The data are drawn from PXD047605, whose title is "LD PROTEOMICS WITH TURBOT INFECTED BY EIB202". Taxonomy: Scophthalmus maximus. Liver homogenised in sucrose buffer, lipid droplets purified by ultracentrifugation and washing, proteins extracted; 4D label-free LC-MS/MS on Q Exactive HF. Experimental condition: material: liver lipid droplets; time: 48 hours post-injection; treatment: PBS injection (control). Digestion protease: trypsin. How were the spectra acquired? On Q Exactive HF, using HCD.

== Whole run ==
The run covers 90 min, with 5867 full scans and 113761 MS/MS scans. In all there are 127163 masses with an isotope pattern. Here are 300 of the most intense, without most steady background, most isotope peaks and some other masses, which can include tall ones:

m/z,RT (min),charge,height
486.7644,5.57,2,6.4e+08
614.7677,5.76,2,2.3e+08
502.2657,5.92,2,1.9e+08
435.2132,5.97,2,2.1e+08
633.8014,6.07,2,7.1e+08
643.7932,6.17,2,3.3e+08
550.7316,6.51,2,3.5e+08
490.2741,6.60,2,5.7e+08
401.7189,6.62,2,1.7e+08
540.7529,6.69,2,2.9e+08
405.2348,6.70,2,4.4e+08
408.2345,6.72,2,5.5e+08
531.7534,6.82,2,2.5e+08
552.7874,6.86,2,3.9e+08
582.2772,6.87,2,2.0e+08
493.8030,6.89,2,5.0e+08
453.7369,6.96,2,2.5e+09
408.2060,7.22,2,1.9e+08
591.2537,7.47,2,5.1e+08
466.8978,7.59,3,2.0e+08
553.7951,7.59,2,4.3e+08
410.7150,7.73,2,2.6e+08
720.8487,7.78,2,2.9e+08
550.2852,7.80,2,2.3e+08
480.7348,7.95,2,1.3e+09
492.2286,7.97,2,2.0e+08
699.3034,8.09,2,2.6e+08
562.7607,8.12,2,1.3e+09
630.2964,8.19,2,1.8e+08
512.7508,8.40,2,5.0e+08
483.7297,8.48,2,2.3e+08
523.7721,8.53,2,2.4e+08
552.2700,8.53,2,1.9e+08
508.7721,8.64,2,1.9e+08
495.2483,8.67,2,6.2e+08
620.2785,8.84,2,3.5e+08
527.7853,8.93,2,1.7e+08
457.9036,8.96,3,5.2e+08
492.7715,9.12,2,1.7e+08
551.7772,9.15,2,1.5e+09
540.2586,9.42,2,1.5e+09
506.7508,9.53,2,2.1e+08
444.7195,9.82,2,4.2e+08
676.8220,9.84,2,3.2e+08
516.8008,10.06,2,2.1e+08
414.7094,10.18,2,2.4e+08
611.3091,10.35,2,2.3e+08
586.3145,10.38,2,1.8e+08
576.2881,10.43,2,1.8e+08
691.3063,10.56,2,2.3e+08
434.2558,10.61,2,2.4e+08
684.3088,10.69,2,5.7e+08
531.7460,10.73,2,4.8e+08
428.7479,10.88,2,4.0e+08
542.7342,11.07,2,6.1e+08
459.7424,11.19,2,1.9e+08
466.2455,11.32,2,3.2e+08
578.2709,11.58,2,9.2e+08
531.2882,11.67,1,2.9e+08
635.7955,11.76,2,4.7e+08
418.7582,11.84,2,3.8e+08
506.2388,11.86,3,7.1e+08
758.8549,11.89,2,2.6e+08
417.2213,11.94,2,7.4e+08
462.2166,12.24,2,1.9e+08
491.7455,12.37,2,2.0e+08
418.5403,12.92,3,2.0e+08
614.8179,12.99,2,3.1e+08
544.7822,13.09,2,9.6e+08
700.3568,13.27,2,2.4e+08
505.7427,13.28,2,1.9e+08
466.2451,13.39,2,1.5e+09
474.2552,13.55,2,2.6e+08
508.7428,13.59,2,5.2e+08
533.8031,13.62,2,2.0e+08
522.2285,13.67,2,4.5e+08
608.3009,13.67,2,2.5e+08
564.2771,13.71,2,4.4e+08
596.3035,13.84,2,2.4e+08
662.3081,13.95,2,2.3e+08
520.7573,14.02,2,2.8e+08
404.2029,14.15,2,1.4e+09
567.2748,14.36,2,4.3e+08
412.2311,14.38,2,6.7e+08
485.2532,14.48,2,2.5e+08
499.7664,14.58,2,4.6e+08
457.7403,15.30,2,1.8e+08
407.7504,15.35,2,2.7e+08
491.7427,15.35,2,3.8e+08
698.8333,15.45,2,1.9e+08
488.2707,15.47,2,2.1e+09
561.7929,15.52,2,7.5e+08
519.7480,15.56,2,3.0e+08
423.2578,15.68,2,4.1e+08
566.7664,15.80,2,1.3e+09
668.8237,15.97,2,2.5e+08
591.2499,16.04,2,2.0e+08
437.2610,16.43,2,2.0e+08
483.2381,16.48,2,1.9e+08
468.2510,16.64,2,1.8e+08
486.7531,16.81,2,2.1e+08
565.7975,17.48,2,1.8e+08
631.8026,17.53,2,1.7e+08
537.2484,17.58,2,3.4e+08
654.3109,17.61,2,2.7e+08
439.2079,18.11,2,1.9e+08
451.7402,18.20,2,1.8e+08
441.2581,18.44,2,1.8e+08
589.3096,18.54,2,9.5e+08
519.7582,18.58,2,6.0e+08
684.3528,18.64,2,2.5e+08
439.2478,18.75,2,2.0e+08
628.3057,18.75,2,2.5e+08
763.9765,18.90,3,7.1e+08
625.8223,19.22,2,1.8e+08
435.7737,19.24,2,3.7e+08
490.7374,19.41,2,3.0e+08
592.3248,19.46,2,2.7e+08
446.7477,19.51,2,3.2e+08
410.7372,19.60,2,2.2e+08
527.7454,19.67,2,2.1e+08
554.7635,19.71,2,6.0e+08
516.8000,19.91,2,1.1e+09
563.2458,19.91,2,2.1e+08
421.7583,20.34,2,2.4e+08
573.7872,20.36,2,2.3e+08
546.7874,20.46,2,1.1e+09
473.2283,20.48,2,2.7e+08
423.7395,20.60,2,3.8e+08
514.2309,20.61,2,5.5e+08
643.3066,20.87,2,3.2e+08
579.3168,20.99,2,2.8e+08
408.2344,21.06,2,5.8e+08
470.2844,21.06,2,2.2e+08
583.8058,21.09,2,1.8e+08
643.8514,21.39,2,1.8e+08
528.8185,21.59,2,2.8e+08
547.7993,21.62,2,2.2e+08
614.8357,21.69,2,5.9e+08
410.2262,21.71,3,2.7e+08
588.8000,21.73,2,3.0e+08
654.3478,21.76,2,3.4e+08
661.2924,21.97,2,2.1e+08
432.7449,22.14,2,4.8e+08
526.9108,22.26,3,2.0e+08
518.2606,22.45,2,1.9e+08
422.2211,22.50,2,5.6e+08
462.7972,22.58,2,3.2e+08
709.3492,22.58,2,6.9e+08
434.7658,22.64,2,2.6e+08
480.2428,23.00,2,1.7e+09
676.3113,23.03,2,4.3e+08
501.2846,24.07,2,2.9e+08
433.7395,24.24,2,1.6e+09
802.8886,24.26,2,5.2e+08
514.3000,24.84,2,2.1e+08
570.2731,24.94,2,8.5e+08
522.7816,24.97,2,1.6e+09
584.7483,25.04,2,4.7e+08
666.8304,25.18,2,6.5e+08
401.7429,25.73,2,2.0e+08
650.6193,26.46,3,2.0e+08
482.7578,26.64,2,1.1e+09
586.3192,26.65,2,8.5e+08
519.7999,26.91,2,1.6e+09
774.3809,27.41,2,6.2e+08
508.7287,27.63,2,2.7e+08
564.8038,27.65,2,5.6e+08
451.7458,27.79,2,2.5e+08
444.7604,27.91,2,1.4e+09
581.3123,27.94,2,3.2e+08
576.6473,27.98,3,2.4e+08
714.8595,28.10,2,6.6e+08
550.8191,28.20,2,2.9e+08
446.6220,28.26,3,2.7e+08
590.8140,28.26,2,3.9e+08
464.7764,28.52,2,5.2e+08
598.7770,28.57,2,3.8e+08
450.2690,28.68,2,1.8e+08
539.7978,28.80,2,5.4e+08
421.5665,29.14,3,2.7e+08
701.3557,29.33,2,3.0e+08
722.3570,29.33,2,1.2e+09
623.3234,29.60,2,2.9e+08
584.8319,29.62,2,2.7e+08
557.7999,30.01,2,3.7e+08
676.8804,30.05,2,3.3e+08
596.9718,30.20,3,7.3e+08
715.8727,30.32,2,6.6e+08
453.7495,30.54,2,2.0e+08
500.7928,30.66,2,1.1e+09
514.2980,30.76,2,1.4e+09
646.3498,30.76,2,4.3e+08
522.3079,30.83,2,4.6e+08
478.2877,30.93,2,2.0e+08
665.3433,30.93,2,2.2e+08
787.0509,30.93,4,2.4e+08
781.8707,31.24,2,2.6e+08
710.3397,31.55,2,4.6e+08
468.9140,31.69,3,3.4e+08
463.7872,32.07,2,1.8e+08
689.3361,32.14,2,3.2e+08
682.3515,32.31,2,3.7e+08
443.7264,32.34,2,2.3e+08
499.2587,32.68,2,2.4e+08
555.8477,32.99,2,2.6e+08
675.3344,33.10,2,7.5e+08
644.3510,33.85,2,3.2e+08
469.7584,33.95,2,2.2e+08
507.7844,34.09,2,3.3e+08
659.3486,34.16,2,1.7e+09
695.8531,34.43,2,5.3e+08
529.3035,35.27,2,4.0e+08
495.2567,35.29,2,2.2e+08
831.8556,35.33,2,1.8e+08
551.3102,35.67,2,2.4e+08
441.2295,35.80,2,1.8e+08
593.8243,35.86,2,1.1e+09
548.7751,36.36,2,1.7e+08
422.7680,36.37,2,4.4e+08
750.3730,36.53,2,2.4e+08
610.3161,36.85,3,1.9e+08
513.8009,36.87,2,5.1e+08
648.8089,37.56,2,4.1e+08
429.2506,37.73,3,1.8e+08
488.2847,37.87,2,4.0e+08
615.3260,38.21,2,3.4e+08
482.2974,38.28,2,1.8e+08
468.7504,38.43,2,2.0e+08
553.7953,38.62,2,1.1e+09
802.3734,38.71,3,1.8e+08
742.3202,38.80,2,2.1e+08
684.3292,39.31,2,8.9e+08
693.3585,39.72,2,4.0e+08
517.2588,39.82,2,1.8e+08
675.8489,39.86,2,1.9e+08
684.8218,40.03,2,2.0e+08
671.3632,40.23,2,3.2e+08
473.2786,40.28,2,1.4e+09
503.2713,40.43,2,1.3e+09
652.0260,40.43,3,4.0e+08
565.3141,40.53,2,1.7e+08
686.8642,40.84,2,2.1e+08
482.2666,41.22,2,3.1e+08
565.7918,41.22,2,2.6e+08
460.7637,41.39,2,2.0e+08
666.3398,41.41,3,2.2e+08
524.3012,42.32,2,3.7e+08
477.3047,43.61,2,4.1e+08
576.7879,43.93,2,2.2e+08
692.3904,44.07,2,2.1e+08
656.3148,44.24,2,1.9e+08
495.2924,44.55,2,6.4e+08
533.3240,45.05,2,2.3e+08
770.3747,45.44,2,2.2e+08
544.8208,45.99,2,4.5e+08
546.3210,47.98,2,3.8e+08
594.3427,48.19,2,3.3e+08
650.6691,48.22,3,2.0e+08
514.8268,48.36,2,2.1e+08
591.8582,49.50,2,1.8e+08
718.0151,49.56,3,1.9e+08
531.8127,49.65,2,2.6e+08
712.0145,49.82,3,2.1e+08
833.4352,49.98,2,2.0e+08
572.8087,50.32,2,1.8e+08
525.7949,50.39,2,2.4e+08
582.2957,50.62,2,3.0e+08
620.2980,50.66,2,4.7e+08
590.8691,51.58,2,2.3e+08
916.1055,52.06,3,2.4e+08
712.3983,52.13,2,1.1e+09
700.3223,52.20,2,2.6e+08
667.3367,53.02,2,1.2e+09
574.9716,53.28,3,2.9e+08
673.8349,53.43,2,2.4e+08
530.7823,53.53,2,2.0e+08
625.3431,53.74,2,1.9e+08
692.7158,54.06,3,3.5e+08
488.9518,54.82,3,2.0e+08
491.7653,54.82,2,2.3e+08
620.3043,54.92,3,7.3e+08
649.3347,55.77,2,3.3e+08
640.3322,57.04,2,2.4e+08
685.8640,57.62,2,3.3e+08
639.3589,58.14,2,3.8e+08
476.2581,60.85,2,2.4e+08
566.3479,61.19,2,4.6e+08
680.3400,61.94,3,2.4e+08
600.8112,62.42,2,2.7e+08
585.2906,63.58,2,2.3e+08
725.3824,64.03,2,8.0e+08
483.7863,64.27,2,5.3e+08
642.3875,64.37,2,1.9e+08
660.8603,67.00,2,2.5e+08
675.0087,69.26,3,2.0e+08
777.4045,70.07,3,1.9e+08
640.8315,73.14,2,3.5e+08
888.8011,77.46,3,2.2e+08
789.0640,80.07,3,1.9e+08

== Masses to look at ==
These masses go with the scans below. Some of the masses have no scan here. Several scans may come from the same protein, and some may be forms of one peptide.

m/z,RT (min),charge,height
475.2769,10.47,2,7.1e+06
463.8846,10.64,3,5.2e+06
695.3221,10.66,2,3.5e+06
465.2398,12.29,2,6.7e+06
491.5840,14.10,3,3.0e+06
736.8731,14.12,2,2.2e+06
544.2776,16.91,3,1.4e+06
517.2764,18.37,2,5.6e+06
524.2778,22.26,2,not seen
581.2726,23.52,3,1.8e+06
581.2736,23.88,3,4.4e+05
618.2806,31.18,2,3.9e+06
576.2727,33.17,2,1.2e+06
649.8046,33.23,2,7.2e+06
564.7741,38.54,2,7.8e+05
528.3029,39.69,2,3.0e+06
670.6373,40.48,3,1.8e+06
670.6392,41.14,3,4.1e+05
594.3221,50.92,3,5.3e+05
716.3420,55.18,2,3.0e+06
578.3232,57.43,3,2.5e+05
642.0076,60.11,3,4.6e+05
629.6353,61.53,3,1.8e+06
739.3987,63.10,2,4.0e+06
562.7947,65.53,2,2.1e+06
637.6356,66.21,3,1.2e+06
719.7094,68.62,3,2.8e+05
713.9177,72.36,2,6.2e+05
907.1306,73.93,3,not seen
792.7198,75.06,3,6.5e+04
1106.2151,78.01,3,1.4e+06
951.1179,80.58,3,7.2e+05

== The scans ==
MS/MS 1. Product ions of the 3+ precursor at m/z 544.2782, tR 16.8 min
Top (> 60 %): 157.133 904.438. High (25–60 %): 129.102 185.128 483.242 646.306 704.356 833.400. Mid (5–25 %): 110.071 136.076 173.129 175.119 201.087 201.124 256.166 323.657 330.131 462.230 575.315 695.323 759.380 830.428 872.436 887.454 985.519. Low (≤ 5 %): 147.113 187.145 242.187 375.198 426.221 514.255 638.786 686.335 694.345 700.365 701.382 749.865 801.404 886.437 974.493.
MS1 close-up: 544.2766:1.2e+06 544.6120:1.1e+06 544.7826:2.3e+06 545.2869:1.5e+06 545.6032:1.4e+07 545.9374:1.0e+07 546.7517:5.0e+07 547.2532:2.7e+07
Putative peptide: IKLDSDEALYGGHGR 99%
Matched peaks:
y6 646.306
y5 483.242
imm Y 136.076
b8 872.436
y8 830.428
y6^2 323.657
y13^2 695.323
y1 175.119
b9 985.519
imm H 110.071
b2 242.187
y4 426.221
b7 801.404
y12^2 638.786

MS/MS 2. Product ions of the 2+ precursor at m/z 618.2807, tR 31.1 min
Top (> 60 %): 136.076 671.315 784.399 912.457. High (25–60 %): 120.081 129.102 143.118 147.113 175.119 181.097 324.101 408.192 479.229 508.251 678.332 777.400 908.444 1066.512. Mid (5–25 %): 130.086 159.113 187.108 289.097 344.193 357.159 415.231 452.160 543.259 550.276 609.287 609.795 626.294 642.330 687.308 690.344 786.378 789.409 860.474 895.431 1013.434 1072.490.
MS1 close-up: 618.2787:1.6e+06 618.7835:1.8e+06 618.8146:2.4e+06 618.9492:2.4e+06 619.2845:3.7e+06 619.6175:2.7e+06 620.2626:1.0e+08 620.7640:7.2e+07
Putative peptide: YC(cam)QLYAFDR 99%
Matched peaks:
y7 912.457
imm Y 136.076
y6 784.399
y5 671.315
imm F 120.081
y4 508.251
y1 175.119
b2 324.101
y7-17 895.431
y8 1072.490
b3 452.160
internal C(cam)Q 289.097
Probably co-isolated: VSPVC(cam)VAETGDNFAGGM(ox)K, 3+, precursor 618.95. Ions: y1 147.113, b2 187.108, y4 408.192, y5 479.229, b5 543.259, y6 626.294, b6 642.330, y10 1013.434

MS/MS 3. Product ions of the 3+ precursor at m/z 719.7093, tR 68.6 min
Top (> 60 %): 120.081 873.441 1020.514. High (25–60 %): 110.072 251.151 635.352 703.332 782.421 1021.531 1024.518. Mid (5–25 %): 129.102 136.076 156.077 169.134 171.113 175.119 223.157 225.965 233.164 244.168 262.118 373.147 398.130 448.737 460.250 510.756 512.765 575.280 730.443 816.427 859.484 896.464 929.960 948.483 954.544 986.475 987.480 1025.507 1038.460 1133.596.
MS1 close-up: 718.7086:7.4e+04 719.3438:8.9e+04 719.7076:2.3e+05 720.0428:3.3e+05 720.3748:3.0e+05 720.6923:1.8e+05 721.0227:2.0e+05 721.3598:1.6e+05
Putative peptide: HIALAEFNQLFGIQDGVER 99%
Matched peaks:
imm F 120.081
y9 1020.514
y8 873.441
b6 635.352
b9 1024.518
y6 703.332
imm H 110.072
b7 782.421
b2 251.151
a2 223.157
y7 816.427
y5 575.280
y1 175.119
b9^2 512.765
internal GI 171.113
b8^2 448.737
y10 1133.596
y4 460.250
b8 896.464
y9^2 510.756
internal FN 262.118

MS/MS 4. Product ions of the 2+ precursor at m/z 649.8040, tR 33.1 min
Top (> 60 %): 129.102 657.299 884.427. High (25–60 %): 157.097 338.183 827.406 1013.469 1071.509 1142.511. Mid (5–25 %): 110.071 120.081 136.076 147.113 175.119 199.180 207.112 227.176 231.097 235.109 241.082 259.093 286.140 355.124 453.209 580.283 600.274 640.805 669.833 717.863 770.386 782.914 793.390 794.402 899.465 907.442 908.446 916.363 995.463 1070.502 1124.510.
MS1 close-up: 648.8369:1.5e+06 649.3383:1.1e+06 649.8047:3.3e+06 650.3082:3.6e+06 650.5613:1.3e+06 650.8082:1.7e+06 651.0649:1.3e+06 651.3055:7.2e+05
Putative peptide: GVEEGGLGFDYR 99%
Matched peaks:
a2 129.102
y8 884.427
y5 657.299
y2 338.183
b2 157.097
y9 1013.469
y10 1142.511
y7 827.406
imm Y 136.076
imm F 120.081
b3 286.140
y1 175.119
y6 770.386
internal EE 259.093
internal EE-18 241.082
y3 453.209
y4 600.274
internal EE-28 231.097
precursor-18^2 640.805
y9-18 995.463
Probably co-isolated: LLYNNVSNFGR, 2+, precursor 648.84. Ions: b2 227.176, y5 580.283, y7 793.390, y8 907.442, y9 1070.502

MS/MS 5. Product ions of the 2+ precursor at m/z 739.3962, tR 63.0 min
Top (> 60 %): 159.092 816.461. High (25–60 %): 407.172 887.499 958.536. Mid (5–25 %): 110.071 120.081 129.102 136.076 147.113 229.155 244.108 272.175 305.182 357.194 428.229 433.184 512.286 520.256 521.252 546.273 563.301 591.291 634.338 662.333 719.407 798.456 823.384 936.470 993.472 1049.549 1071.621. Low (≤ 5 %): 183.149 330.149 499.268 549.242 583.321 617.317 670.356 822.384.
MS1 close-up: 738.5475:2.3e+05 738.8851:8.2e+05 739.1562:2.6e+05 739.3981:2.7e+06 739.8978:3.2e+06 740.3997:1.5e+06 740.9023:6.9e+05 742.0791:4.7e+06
Putative peptide: YGWLAAPPAFVSAK 99%
Matched peaks:
y8 816.461
imm W 159.092
y10 958.536
y9 887.499
b3 407.172
y11 1071.621
imm Y 136.076
imm F 120.081
internal GW 244.108
b6 662.333
b4 520.256
y7 719.407
y1-18 129.102
a5 563.301
y3 305.182
b5 591.291
internal PPAFV 512.286
y1 147.113
a6 634.338
internal GWL 357.194
internal GWLA 428.229
y8-18 798.456

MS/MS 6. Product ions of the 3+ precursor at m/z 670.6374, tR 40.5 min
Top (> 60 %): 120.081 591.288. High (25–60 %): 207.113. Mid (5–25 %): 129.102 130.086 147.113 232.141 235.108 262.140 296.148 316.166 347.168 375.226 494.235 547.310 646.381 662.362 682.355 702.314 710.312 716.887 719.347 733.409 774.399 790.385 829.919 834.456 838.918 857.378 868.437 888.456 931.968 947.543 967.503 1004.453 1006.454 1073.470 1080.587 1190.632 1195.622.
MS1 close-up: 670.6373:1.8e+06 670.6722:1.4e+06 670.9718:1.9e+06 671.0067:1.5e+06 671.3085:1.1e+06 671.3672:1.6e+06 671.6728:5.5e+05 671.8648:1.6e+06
Putative peptide: LDHNTEFFSEAQPFN(deam)GR 99%
Matched peaks:
imm F 120.081
y5 591.288
internal FS-28 207.113
internal FS 235.108
y2 232.141
y5^2 296.148
b7 857.378
y3 347.168
y7 790.385
b8 1004.453
y6-17 702.314
y6 719.347
b6 710.312
y9 1006.454
b9-18 1073.470
y4 494.235

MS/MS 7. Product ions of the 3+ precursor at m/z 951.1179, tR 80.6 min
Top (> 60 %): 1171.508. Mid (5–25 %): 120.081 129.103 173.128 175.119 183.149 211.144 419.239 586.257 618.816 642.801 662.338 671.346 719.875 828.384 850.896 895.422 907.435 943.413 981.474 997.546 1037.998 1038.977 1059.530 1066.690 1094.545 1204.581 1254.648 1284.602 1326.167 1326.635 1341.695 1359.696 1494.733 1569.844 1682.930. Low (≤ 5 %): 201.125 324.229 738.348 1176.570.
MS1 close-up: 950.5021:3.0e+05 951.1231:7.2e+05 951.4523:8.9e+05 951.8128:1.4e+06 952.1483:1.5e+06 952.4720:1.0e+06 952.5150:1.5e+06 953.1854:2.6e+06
Putative peptide: SLGGEGYLNFIGNEFGHPEWLDFPR 90%
Matched peaks:
a2 173.128
y8 1059.530
imm F 120.081
y14^2 850.896
y17^2 1037.998
y3 419.239
y18^2 1094.545
y15^2 907.435
y20^2 1204.581
y1 175.119
b2 201.125

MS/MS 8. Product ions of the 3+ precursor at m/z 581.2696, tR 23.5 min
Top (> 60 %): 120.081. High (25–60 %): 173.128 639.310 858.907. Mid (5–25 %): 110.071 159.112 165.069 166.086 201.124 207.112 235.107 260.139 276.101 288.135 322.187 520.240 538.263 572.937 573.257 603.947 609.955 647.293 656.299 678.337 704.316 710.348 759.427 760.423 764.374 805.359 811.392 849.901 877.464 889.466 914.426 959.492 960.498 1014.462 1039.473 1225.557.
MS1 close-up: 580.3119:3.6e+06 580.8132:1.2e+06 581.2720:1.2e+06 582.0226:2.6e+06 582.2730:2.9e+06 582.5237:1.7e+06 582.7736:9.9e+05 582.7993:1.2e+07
Putative peptide: SITEHESFTATSEFR 99%
Matched peaks:
imm F 120.081
a2 173.128
y5 639.310
y6 710.348
y4 538.263
internal SF-28 207.112
b2 201.124
imm H 110.071
y11-18^2 647.293
internal SF 235.107
y2 322.187
y7 811.392
b9-18 1014.462
y11^2 656.299

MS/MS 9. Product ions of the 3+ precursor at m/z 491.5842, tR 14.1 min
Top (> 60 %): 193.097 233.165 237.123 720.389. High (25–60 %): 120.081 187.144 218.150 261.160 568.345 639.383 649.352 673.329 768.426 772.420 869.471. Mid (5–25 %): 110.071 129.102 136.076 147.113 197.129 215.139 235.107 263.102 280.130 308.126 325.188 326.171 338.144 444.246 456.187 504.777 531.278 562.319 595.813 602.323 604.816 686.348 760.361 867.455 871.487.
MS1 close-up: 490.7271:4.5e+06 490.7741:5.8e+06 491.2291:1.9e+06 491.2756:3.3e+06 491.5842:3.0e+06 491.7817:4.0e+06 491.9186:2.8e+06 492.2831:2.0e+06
Putative peptide: TYEAHVGIASPEAK 99%
Matched peaks:
a2 237.123
y8 772.420
y2 218.150
y1 147.113
imm Y 136.076
y1-18 129.102
y12^2 604.816
y4 444.246
y9 871.487
imm H 110.071
internal EAH 338.144
y13^2 686.348
y10^2 504.777
y12-18^2 595.813
y5 531.278
Probably co-isolated: LFASSGATVK, 2+, precursor 490.77. Ions: b2 261.160, y6 562.319, y7 649.352, y8 720.389, y9 867.455

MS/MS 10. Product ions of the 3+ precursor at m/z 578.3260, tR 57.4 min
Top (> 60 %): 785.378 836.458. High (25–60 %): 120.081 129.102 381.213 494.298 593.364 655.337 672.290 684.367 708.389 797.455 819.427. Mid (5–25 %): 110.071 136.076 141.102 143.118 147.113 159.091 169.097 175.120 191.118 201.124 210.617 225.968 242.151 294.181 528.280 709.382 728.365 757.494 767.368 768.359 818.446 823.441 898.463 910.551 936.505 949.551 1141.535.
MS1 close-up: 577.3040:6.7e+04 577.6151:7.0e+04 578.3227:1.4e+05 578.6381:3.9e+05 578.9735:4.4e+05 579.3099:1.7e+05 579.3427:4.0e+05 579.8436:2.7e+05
Putative peptide: VKDPSQPAILGVSFFK 90%
Matched peaks:
y6 684.367
imm F 120.081
y1-18 129.102
y7 797.455
b6 655.337
y1 147.113
b8 823.441
y2 294.181
y8 910.551
y4 528.280
b9 936.505

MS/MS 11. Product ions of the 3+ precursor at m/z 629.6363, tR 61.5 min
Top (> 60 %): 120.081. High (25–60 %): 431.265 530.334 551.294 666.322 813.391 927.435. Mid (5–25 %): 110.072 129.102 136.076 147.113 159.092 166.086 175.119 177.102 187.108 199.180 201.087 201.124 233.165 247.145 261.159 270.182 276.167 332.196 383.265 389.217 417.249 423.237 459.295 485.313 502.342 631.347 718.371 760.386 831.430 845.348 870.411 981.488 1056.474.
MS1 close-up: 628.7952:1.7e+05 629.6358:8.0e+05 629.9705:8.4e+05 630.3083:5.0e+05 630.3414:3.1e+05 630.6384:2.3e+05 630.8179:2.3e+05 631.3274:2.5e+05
Putative peptide: LFQLEEAEGGFDQFTR 99%
Matched peaks:
imm F 120.081
y5 666.322
y8 927.435
y4 551.294
y6 813.391
y3 423.237
y7 870.411
b3 389.217
y1 175.119
a2 233.165
y9 1056.474
b2 261.159
y2 276.167
b7 831.430
internal EA 201.087
b6 760.386
b5 631.347

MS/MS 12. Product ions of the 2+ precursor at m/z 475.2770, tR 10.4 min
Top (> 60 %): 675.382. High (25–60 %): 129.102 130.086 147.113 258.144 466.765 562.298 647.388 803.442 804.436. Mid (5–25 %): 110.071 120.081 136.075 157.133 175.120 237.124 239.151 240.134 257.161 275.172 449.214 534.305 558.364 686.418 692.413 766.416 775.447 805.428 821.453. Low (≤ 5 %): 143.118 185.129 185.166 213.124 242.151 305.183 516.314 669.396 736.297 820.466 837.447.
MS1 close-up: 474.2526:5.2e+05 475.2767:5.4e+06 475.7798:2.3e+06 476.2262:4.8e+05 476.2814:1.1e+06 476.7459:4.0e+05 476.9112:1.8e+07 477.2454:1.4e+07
Putative peptide: RYELLQK 98%
Matched peaks:
b5 675.382
b4 562.298
y1-18 129.102
b6 803.442
y1 147.113
precursor-17^2 466.765
a5 647.388
y2-17 258.144
y1-17 130.086
b3 449.214
a6 775.447
y2-18 257.161
imm Y 136.075
y2 275.172
a4 534.305
internal LQ 242.151

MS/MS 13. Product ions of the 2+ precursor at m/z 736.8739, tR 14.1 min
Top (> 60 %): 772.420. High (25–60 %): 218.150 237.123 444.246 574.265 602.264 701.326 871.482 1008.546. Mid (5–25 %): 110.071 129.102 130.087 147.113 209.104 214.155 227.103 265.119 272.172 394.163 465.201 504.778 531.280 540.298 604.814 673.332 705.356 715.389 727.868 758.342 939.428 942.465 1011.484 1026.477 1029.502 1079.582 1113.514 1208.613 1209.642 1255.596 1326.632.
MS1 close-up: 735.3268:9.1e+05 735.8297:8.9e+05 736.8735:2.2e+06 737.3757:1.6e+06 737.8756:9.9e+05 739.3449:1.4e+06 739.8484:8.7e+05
Same neutral mass as scan 9, in a different charge state and at about the same time. Shared peaks include scan 9's y1, y2, y4, y5, y8, y9, y10^2 and y12^2.
Putative peptide: TYEAHVGIASPEAK 99%
Matched peaks:
y8 772.420
y9 871.482
b6 701.326
a2 237.123
y2 218.150
y4 444.246
y10 1008.546
b5 602.264
a5 574.265
b2 265.119
y1 147.113
y1-18 129.102
imm H 110.071
b10 1029.502
precursor-18^2 727.868
y10^2 504.778
b12 1255.596
y12^2 604.814
y5 531.280
y11 1079.582
b3 394.163
b9 942.465
a6 673.332
y12 1208.613
y11^2 540.298
b7 758.342
y7 715.389
b10-18 1011.484
y1-17 130.087
b13 1326.632
internal PE 227.103
internal AH 209.104
b4 465.201

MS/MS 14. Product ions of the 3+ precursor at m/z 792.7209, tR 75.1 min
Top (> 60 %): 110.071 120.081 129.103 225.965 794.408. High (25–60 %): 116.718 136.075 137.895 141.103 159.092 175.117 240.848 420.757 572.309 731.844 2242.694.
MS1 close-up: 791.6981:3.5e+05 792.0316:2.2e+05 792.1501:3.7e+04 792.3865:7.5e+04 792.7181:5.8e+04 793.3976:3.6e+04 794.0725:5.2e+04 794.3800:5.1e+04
Putative peptide: no peptide assigned

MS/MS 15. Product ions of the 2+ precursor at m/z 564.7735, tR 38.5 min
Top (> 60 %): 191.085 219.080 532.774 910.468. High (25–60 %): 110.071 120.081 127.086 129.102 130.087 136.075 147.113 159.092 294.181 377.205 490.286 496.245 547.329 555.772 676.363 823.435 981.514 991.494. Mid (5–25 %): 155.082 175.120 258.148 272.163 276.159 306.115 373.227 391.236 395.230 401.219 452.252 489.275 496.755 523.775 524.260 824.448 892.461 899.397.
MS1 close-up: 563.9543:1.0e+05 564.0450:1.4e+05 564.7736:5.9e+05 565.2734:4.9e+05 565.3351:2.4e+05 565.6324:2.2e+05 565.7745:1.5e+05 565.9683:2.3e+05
Putative peptide: M(ox)ASFWLTEK 99%
Matched peaks:
a2 191.085
y7 910.468
precursor-64^2 532.774
b2 219.080
y1-18 129.102
y3 377.205
y1 147.113
y6 823.435
imm F 120.081
y5 676.363
y4 490.286
imm W 159.092
y1-17 130.087
y8 981.514
precursor-18^2 555.772
b2-64 155.082
internal WLT 401.219
y2-18 258.148
y7-18 892.461
b3 306.115
y2 276.159

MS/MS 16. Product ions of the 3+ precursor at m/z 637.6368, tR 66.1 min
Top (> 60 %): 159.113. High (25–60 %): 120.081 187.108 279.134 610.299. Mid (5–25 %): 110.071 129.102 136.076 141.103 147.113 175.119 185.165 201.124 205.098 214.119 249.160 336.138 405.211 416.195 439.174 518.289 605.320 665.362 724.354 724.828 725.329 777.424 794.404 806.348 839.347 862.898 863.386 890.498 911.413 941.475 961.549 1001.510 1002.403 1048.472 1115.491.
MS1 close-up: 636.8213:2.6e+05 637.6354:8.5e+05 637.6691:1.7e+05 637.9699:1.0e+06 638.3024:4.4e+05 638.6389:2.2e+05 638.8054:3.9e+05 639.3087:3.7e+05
Putative peptide: SVIYDWVHWDPPHPY 99%
Matched peaks:
a2 159.113
y5 610.299
y2 279.134
b2 187.108
imm Y 136.076
imm H 110.071
y6 725.329
y12^2 806.348
y13^2 862.898
y8 1048.472
y11^2 724.828
y7 911.413
internal HWD 439.174
y3 416.195

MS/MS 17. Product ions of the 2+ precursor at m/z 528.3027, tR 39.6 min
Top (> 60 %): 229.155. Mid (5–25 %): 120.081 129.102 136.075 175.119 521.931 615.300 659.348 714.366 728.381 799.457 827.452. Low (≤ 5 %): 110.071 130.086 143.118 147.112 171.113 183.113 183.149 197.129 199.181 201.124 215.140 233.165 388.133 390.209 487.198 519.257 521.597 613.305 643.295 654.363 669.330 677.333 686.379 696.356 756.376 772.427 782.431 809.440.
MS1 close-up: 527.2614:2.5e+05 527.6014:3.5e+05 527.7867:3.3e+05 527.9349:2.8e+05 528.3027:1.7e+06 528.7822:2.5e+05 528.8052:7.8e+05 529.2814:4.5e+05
Putative peptide: VKEEEVIPL 60%
Matched peaks:
y2 229.155
b7 827.452
b6 714.366
b5 615.300
a7 799.457
b7-18 809.440
b6-18 696.356
internal EEE 388.133

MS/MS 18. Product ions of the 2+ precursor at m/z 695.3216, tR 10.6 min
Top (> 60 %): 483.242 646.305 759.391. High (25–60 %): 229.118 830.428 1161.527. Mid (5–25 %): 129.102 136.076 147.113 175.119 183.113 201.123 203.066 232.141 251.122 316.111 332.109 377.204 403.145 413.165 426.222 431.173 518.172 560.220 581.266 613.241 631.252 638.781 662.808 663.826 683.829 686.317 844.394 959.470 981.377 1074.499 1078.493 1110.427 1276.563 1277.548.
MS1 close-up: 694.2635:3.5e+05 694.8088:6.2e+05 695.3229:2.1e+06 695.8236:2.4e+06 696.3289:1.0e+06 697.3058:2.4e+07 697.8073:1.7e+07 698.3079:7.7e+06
Compared with scan 1, the neutral mass is about 241.18 Da lighter. Shared peaks include scan 1's y1, y4, y5, y6, y8 and y12^2. Moved by the same mass: that scan's b7 to 560.220 (b5 here), b8 to 631.252 (b6 here).
Putative peptide: LDSDEALYGGHGR 99%
Matched peaks:
y6 646.305
y5 483.242
y7 759.391
y8 830.428
y11 1161.527
b2 229.118
y9 959.470
b6 631.252
precursor-18^2 686.317
y10 1074.499
y11^2 581.266
a2 201.123
y4 426.222
y12^2 638.781
b4 431.173
y12 1276.563
internal SDEA 403.145
y2 232.141
internal SDE 332.109
internal DS 203.066
y1 175.119
internal DEA 316.111
imm Y 136.076
b5 560.220
b6-18 613.241
b4-18 413.165

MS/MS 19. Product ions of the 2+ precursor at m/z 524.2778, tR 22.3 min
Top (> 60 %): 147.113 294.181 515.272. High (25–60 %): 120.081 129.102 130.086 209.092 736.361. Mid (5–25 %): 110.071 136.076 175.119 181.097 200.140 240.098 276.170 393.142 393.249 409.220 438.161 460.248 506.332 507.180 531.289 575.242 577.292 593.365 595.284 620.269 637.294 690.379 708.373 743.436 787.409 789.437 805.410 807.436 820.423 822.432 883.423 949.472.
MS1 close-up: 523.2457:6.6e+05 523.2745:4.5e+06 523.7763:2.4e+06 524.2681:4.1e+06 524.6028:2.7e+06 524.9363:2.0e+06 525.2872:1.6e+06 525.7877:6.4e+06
Putative peptide: QPDNSLVFK 99%
Matched peaks:
precursor-18^2 515.272
y2 294.181
y1 147.113
y1-18 129.102
b7-18 736.361
imm F 120.081
b2-17 209.092
y1-17 130.086
b6-18 637.294
y3 393.249
y7 822.432
y5 593.365
b8-18 883.423
y7-17 805.410
y6-17 690.379
y2-18 276.170
b4-17 438.161
y8^2 460.248
y4 506.332

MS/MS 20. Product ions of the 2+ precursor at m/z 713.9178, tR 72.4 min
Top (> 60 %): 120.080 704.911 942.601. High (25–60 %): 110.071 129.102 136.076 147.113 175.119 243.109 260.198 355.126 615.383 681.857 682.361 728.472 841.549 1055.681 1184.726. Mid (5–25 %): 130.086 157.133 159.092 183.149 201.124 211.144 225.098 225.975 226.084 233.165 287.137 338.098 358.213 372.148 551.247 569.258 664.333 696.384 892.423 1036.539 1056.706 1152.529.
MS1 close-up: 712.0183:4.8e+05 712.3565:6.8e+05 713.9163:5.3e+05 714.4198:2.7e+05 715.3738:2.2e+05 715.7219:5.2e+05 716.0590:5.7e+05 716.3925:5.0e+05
Putative peptide: QNELTLINQLLK 99%
Matched peaks:
y8 942.601
precursor-18^2 704.911
y6 728.472
y7 841.549
y1-18 129.102
y1 147.113
b3-17 355.126
y5 615.383
y10 1184.726
y9 1055.681
b2 243.109
y2 260.198
y1-17 130.086
b2-17 226.084
b5-17 569.258
b3 372.148
b2-18 225.098
b9-18 1036.539

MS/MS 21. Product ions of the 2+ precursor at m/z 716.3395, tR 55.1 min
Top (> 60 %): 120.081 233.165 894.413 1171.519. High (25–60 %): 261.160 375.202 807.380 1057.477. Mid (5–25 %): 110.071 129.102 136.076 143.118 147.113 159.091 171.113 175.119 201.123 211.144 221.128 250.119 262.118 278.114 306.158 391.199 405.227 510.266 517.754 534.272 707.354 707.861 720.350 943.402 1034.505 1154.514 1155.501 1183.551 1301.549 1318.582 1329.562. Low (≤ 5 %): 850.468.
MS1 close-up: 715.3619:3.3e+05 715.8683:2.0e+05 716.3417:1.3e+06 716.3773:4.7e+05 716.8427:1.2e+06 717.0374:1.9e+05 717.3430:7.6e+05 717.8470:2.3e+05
Putative peptide: LFNYSSWEVMR 99%
Matched peaks:
y9 1171.519
y7 894.413
a2 233.165
imm F 120.081
y8 1057.477
y6 807.380
b2 261.160
b3 375.202
internal NY-28 250.119
y5 720.350
y1 175.119
imm Y 136.076
internal FN 262.118
y4 534.272
internal NY 278.114
y10 1318.582
imm W 159.091
y3 405.227
y2 306.158
y10-17 1301.549

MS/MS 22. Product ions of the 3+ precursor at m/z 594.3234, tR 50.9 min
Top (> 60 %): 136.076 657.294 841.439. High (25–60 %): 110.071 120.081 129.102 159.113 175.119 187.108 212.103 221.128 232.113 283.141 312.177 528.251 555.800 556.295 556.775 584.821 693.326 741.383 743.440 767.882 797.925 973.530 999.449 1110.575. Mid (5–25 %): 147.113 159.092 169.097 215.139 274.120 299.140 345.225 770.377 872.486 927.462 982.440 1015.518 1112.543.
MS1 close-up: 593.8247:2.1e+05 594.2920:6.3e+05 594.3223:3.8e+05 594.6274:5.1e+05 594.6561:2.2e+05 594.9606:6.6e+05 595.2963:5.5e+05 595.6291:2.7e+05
Putative peptide: VSLEELHGESLELGLR 90%
Matched peaks:
y15^2 841.439
y9 973.530
imm H 110.071
y14^2 797.925
y13^2 741.383
y1 175.119
y10 1110.575
a2 159.113
b2 187.108
y10^2 555.800
b2-18 169.097
y3 345.225

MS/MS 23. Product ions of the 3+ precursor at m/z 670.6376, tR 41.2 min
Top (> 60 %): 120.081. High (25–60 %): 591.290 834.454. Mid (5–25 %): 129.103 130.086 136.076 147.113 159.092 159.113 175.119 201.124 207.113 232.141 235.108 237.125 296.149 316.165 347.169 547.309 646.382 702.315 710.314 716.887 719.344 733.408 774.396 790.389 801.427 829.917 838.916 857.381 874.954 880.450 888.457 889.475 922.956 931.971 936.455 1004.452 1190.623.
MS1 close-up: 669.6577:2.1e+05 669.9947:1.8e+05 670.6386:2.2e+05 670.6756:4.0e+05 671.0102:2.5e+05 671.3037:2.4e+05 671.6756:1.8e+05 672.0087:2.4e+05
Same precursor as scan 6. Shared peaks include scan 6's b7, b8, y2, y3, y5, y5^2, y6 and y7.
Putative peptide: LDHNTEFFSEAQPFN(deam)GR 98%
Matched peaks:
imm F 120.081
y5 591.290
internal FS-28 207.113
internal FS 235.108
b7 857.381
y7 790.389
y3 347.169
y2 232.141
y5^2 296.149
b6 710.314
b8 1004.452
y6-17 702.315
y6 719.344
a2 201.124
y1 175.119

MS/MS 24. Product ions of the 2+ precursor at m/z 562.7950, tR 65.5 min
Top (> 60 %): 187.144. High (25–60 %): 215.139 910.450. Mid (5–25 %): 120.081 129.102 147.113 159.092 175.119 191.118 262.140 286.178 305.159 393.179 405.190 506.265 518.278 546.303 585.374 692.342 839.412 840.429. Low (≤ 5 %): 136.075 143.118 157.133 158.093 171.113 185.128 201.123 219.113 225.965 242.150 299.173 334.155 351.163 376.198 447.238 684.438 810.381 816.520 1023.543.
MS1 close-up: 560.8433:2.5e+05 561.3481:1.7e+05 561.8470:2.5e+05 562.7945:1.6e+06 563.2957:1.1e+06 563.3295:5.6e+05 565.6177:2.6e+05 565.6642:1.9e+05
Putative peptide: TLAFWLMDK 99%
Matched peaks:
a2 187.144
y7 910.450
b2 215.139
y6 839.412
y5 692.342
imm F 120.081
internal AFW 405.190
y3 393.179
y4 506.265
imm W 159.092
internal LAFW 518.278
b3 286.178
y1-18 129.102
y1 147.113
y2 262.140
internal AF-28 191.118
internal FW 334.155
internal AF 219.113
y8 1023.543
internal LA 185.128
internal FWL 447.238
internal LA-28 157.133

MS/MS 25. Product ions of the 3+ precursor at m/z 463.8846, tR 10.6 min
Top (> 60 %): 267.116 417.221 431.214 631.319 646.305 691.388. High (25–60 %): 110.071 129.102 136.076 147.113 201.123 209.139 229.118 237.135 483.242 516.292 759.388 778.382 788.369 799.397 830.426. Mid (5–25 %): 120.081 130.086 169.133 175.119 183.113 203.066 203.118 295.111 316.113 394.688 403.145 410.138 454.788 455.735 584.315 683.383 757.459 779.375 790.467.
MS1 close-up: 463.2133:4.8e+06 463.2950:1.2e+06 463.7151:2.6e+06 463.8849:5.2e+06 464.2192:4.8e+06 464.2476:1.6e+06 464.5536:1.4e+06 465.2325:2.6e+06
Same neutral mass as scan 18, at another charge and at about the same time. Recurring here: scan 18's b2, y1, y5, y6, y7 and y8.
Putative peptide: LDSDEALYGGHGR 99%
Matched peaks:
y6 646.305
y5 483.242
imm Y 136.076
imm H 110.071
y7 759.388
a2 201.123
b2 229.118
y8 830.426
y1 175.119
internal SDEA 403.145
internal DEA 316.113
Probably co-isolated: M(ox)FDVGGQR, 2+, precursor 463.21. Ions: b2 295.111, b3 410.138, y4 417.221, y5 516.292, y6 631.319, y7 778.382

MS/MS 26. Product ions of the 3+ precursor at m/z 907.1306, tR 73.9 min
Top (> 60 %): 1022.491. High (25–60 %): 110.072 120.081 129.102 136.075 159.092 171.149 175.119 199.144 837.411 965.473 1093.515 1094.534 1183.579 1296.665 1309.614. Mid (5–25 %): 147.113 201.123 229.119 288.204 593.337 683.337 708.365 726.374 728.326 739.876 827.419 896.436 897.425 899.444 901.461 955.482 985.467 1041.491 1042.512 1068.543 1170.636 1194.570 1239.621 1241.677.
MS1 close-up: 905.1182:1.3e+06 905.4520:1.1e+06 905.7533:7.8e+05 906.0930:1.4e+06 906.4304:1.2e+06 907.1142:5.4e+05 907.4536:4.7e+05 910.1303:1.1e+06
Putative peptide: VVLDGEDVQIDILDTAGQEDYAAIR at M+1 90%
Matched peaks:
y9 1022.491
imm Y 136.075
b11 1183.579
y1 175.119
y12 1309.614
y7 837.411
b2 199.144
y10 1093.515
b12 1296.665
a2 171.149
y8 965.473
y6 708.365
y11 1194.570
internal LD 229.119
b8 827.419
b9 955.482
b10 1068.543
y2 288.204
internal LD-28 201.123
y5 593.337

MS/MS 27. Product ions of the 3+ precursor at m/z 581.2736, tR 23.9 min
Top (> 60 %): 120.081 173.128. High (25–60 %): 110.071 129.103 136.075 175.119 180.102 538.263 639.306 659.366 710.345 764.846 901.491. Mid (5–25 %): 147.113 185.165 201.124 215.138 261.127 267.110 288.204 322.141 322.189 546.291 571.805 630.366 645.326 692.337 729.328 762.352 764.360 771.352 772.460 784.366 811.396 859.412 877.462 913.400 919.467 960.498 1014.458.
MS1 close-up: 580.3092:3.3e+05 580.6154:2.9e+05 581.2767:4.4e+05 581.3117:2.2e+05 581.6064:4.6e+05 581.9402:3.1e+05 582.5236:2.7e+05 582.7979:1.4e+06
The same precursor as scan 8 and at about the same time. The peaks in common include that scan's b2, y2, y4, y5, y6 and y7.
Putative peptide: SITEHESFTATSEFR 99%
Matched peaks:
a2 173.128
imm F 120.081
y5 639.306
y6 710.345
y4 538.263
imm H 110.071
y1 175.119
y7 811.396
y2 322.189
b2 201.124
y6-18 692.337
y13^2 771.352
b9-18 1014.458
b8-18 913.400
internal EH 267.110
internal IT 215.138

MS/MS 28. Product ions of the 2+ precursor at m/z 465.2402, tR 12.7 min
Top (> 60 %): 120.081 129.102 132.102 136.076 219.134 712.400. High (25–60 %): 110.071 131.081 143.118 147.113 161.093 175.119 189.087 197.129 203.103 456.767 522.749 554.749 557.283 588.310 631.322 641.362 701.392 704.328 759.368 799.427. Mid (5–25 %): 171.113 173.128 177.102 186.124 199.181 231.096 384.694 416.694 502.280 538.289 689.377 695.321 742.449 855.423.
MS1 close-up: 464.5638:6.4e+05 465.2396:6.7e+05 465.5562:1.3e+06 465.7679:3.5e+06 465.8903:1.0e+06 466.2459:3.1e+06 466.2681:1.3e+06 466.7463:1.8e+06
Putative peptide: no peptide assigned

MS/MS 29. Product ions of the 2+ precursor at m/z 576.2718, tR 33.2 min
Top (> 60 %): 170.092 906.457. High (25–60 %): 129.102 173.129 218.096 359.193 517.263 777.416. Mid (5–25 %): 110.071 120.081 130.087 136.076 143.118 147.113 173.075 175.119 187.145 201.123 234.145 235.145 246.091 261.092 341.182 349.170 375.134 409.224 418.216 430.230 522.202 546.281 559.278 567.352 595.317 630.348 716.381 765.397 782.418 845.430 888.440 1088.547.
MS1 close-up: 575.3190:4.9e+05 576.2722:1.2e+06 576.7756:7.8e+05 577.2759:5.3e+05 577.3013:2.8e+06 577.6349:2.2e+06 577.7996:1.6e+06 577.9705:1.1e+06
Putative peptide: not identified

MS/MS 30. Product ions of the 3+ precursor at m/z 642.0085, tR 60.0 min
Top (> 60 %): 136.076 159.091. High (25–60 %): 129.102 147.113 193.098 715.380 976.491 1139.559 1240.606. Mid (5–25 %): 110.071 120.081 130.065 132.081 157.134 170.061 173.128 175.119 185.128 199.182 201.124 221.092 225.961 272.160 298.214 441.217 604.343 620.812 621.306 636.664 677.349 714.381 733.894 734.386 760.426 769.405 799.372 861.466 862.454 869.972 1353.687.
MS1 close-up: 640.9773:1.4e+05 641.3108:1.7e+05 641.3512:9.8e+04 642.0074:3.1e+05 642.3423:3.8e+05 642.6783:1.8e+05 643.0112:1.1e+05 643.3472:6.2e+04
Putative peptide: WSLALLTYDTNEELKK 99%
Matched peaks:
imm W 159.091
imm Y 136.076
y10 1240.606
y8 976.491
y9 1139.559
y1-18 129.102
y1 147.113
y11^2 677.349
y7 861.466
internal LA 185.128
y11 1353.687
internal SLA 272.160
y10^2 620.812
y13^2 769.405
internal LA-28 157.134
internal SL 201.124
internal LAL 298.214
internal SL-28 173.128
y6 760.426
y12^2 733.894

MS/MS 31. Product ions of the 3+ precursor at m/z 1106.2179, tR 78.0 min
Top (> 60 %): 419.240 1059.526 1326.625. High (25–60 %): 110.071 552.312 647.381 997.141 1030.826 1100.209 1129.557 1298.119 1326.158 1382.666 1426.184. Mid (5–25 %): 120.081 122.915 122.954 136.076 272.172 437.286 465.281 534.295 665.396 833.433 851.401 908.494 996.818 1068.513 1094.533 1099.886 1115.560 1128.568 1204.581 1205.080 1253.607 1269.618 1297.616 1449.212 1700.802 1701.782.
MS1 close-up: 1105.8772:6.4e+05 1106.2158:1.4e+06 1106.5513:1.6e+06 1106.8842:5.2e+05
Putative peptide: LLTHSLGGEGYLNFIGNEFGHPEWLDFPR at M+1 90%
Matched peaks:
y8 1059.526
y3 419.240
b24-17^2 1326.625
precursor-17^3 1100.209
b24-18^2 1326.158
imm H 110.071
b5 552.312
b6-18 647.381
y25^2 1426.184
y22^2 13C 1298.119
y24^2 1382.666
y18^2 1094.533
precursor-18^3 1099.886
b4 465.281
y20^2 13C 1205.080
y10 1253.607
y14 1700.802
y2 272.172
b6 665.396
b9 908.494
imm F 120.081
imm Y 136.076
b5-18 534.295
b26^2 1449.212
y6 833.433
y22^2 1297.616
b11 1128.568
a4 437.286
y20^2 1204.581

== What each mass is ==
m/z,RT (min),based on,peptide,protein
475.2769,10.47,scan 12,RYELLQK,gbe1b
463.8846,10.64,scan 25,LDSDEALYGGHGR,gbe1b
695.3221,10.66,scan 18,LDSDEALYGGHGR,gbe1b
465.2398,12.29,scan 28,unknown,-
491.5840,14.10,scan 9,TYEAHVGIASPEAK,gbe1b
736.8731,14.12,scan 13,TYEAHVGIASPEAK,gbe1b
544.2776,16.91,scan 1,IKLDSDEALYGGHGR,gbe1b
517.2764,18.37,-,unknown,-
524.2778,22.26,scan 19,QPDNSLVFK,gbe1b
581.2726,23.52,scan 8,SITEHESFTATSEFR,small monomeric GTPase (A0A6A4TFG5)
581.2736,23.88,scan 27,SITEHESFTATSEFR,small monomeric GTPase (A0A6A4TFG5)
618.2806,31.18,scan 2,YC(cam)QLYAFDR,gbe1b
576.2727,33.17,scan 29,unknown,-
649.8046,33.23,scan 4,GVEEGGLGFDYR,gbe1b
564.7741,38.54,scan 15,M(ox)ASFWLTEK,Large ribosomal subunit protein bL17m (A0A2U9AXG1)
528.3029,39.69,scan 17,VKEEEVIPL (uncertain),"small monomeric GTPase (A0A6A4TFG5), if the peptide is right"
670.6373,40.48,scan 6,LDHNTEFFSEAQPFN(deam)GR,gbe1b
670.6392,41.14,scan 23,LDHNTEFFSEAQPFN(deam)GR,gbe1b
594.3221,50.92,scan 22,VSLEELHGESLELGLR,DNA topoisomerase (A0A2U9BSL8)
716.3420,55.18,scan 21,LFNYSSWEVMR,gbe1b
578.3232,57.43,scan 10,VKDPSQPAILGVSFFK,folate gamma-glutamyl hydrolase (A0A2U9CYE0)
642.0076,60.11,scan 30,WSLALLTYDTNEELKK,folate gamma-glutamyl hydrolase (A0A2U9CYE0)
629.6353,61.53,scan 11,LFQLEEAEGGFDQFTR,gbe1b
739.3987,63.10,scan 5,YGWLAAPPAFVSAK,gbe1b
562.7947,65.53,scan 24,TLAFWLMDK,gbe1b
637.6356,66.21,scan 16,SVIYDWVHWDPPHPY,gbe1b
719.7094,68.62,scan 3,HIALAEFNQLFGIQDGVER,DNA topoisomerase (A0A2U9BSL8)
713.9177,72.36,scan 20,QNELTLINQLLK,Large ribosomal subunit protein bL17m (A0A2U9AXG1)
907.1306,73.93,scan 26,VVLDGEDVQIDILDTAGQEDYAAIR at M+1,small monomeric GTPase (A0A6A4TFG5)
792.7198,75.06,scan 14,unknown,-
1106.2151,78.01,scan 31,LLTHSLGGEGYLNFIGNEFGHPEWLDFPR at M+1,gbe1b
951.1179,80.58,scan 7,SLGGEGYLNFIGNEFGHPEWLDFPR,gbe1b

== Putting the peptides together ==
- Scans 1, 2, 4, 5, 6, 7, 9, 11, 12, 13, 16, 18, 19, 21, 23, 24, 25 and 31: 15 peptides of 1,4-alpha-glucan branching enzyme (gbe1b, A0A8D3BSA0). These scans cover residues 58-64, 66-81, 91-99, 180-194, 209-222, 358-368, 455-466, 521-529, 557-585, 609-617, 626-639 and 680-711 of its 736 residues.
- Scans 3 and 22: 2 peptides of DNA topoisomerase (SMAX5B_022060, A0A2U9BSL8). These scans cover residues 874-889 and 991-1009 of its 1275 residues.
- Scans 8, 26 and 27: 2 peptides of small monomeric GTPase (F2P81_002825, A0A6A4TFG5). These scans cover residues 63-87 and 102-116 of its 209 residues. Scan 17 may belong here too.
- Scans 10 and 30: 2 peptides of folate gamma-glutamyl hydrolase (SMAX5B_001920, A0A2U9CYE0). These scans cover residues 95-110 and 402-417 of its 521 residues.
- Scans 15 and 20: 2 peptides of Large ribosomal subunit protein bL17m (SMAX5B_011809, A0A2U9AXG1). These scans cover residues 394-402 and 459-470 of its 484 residues.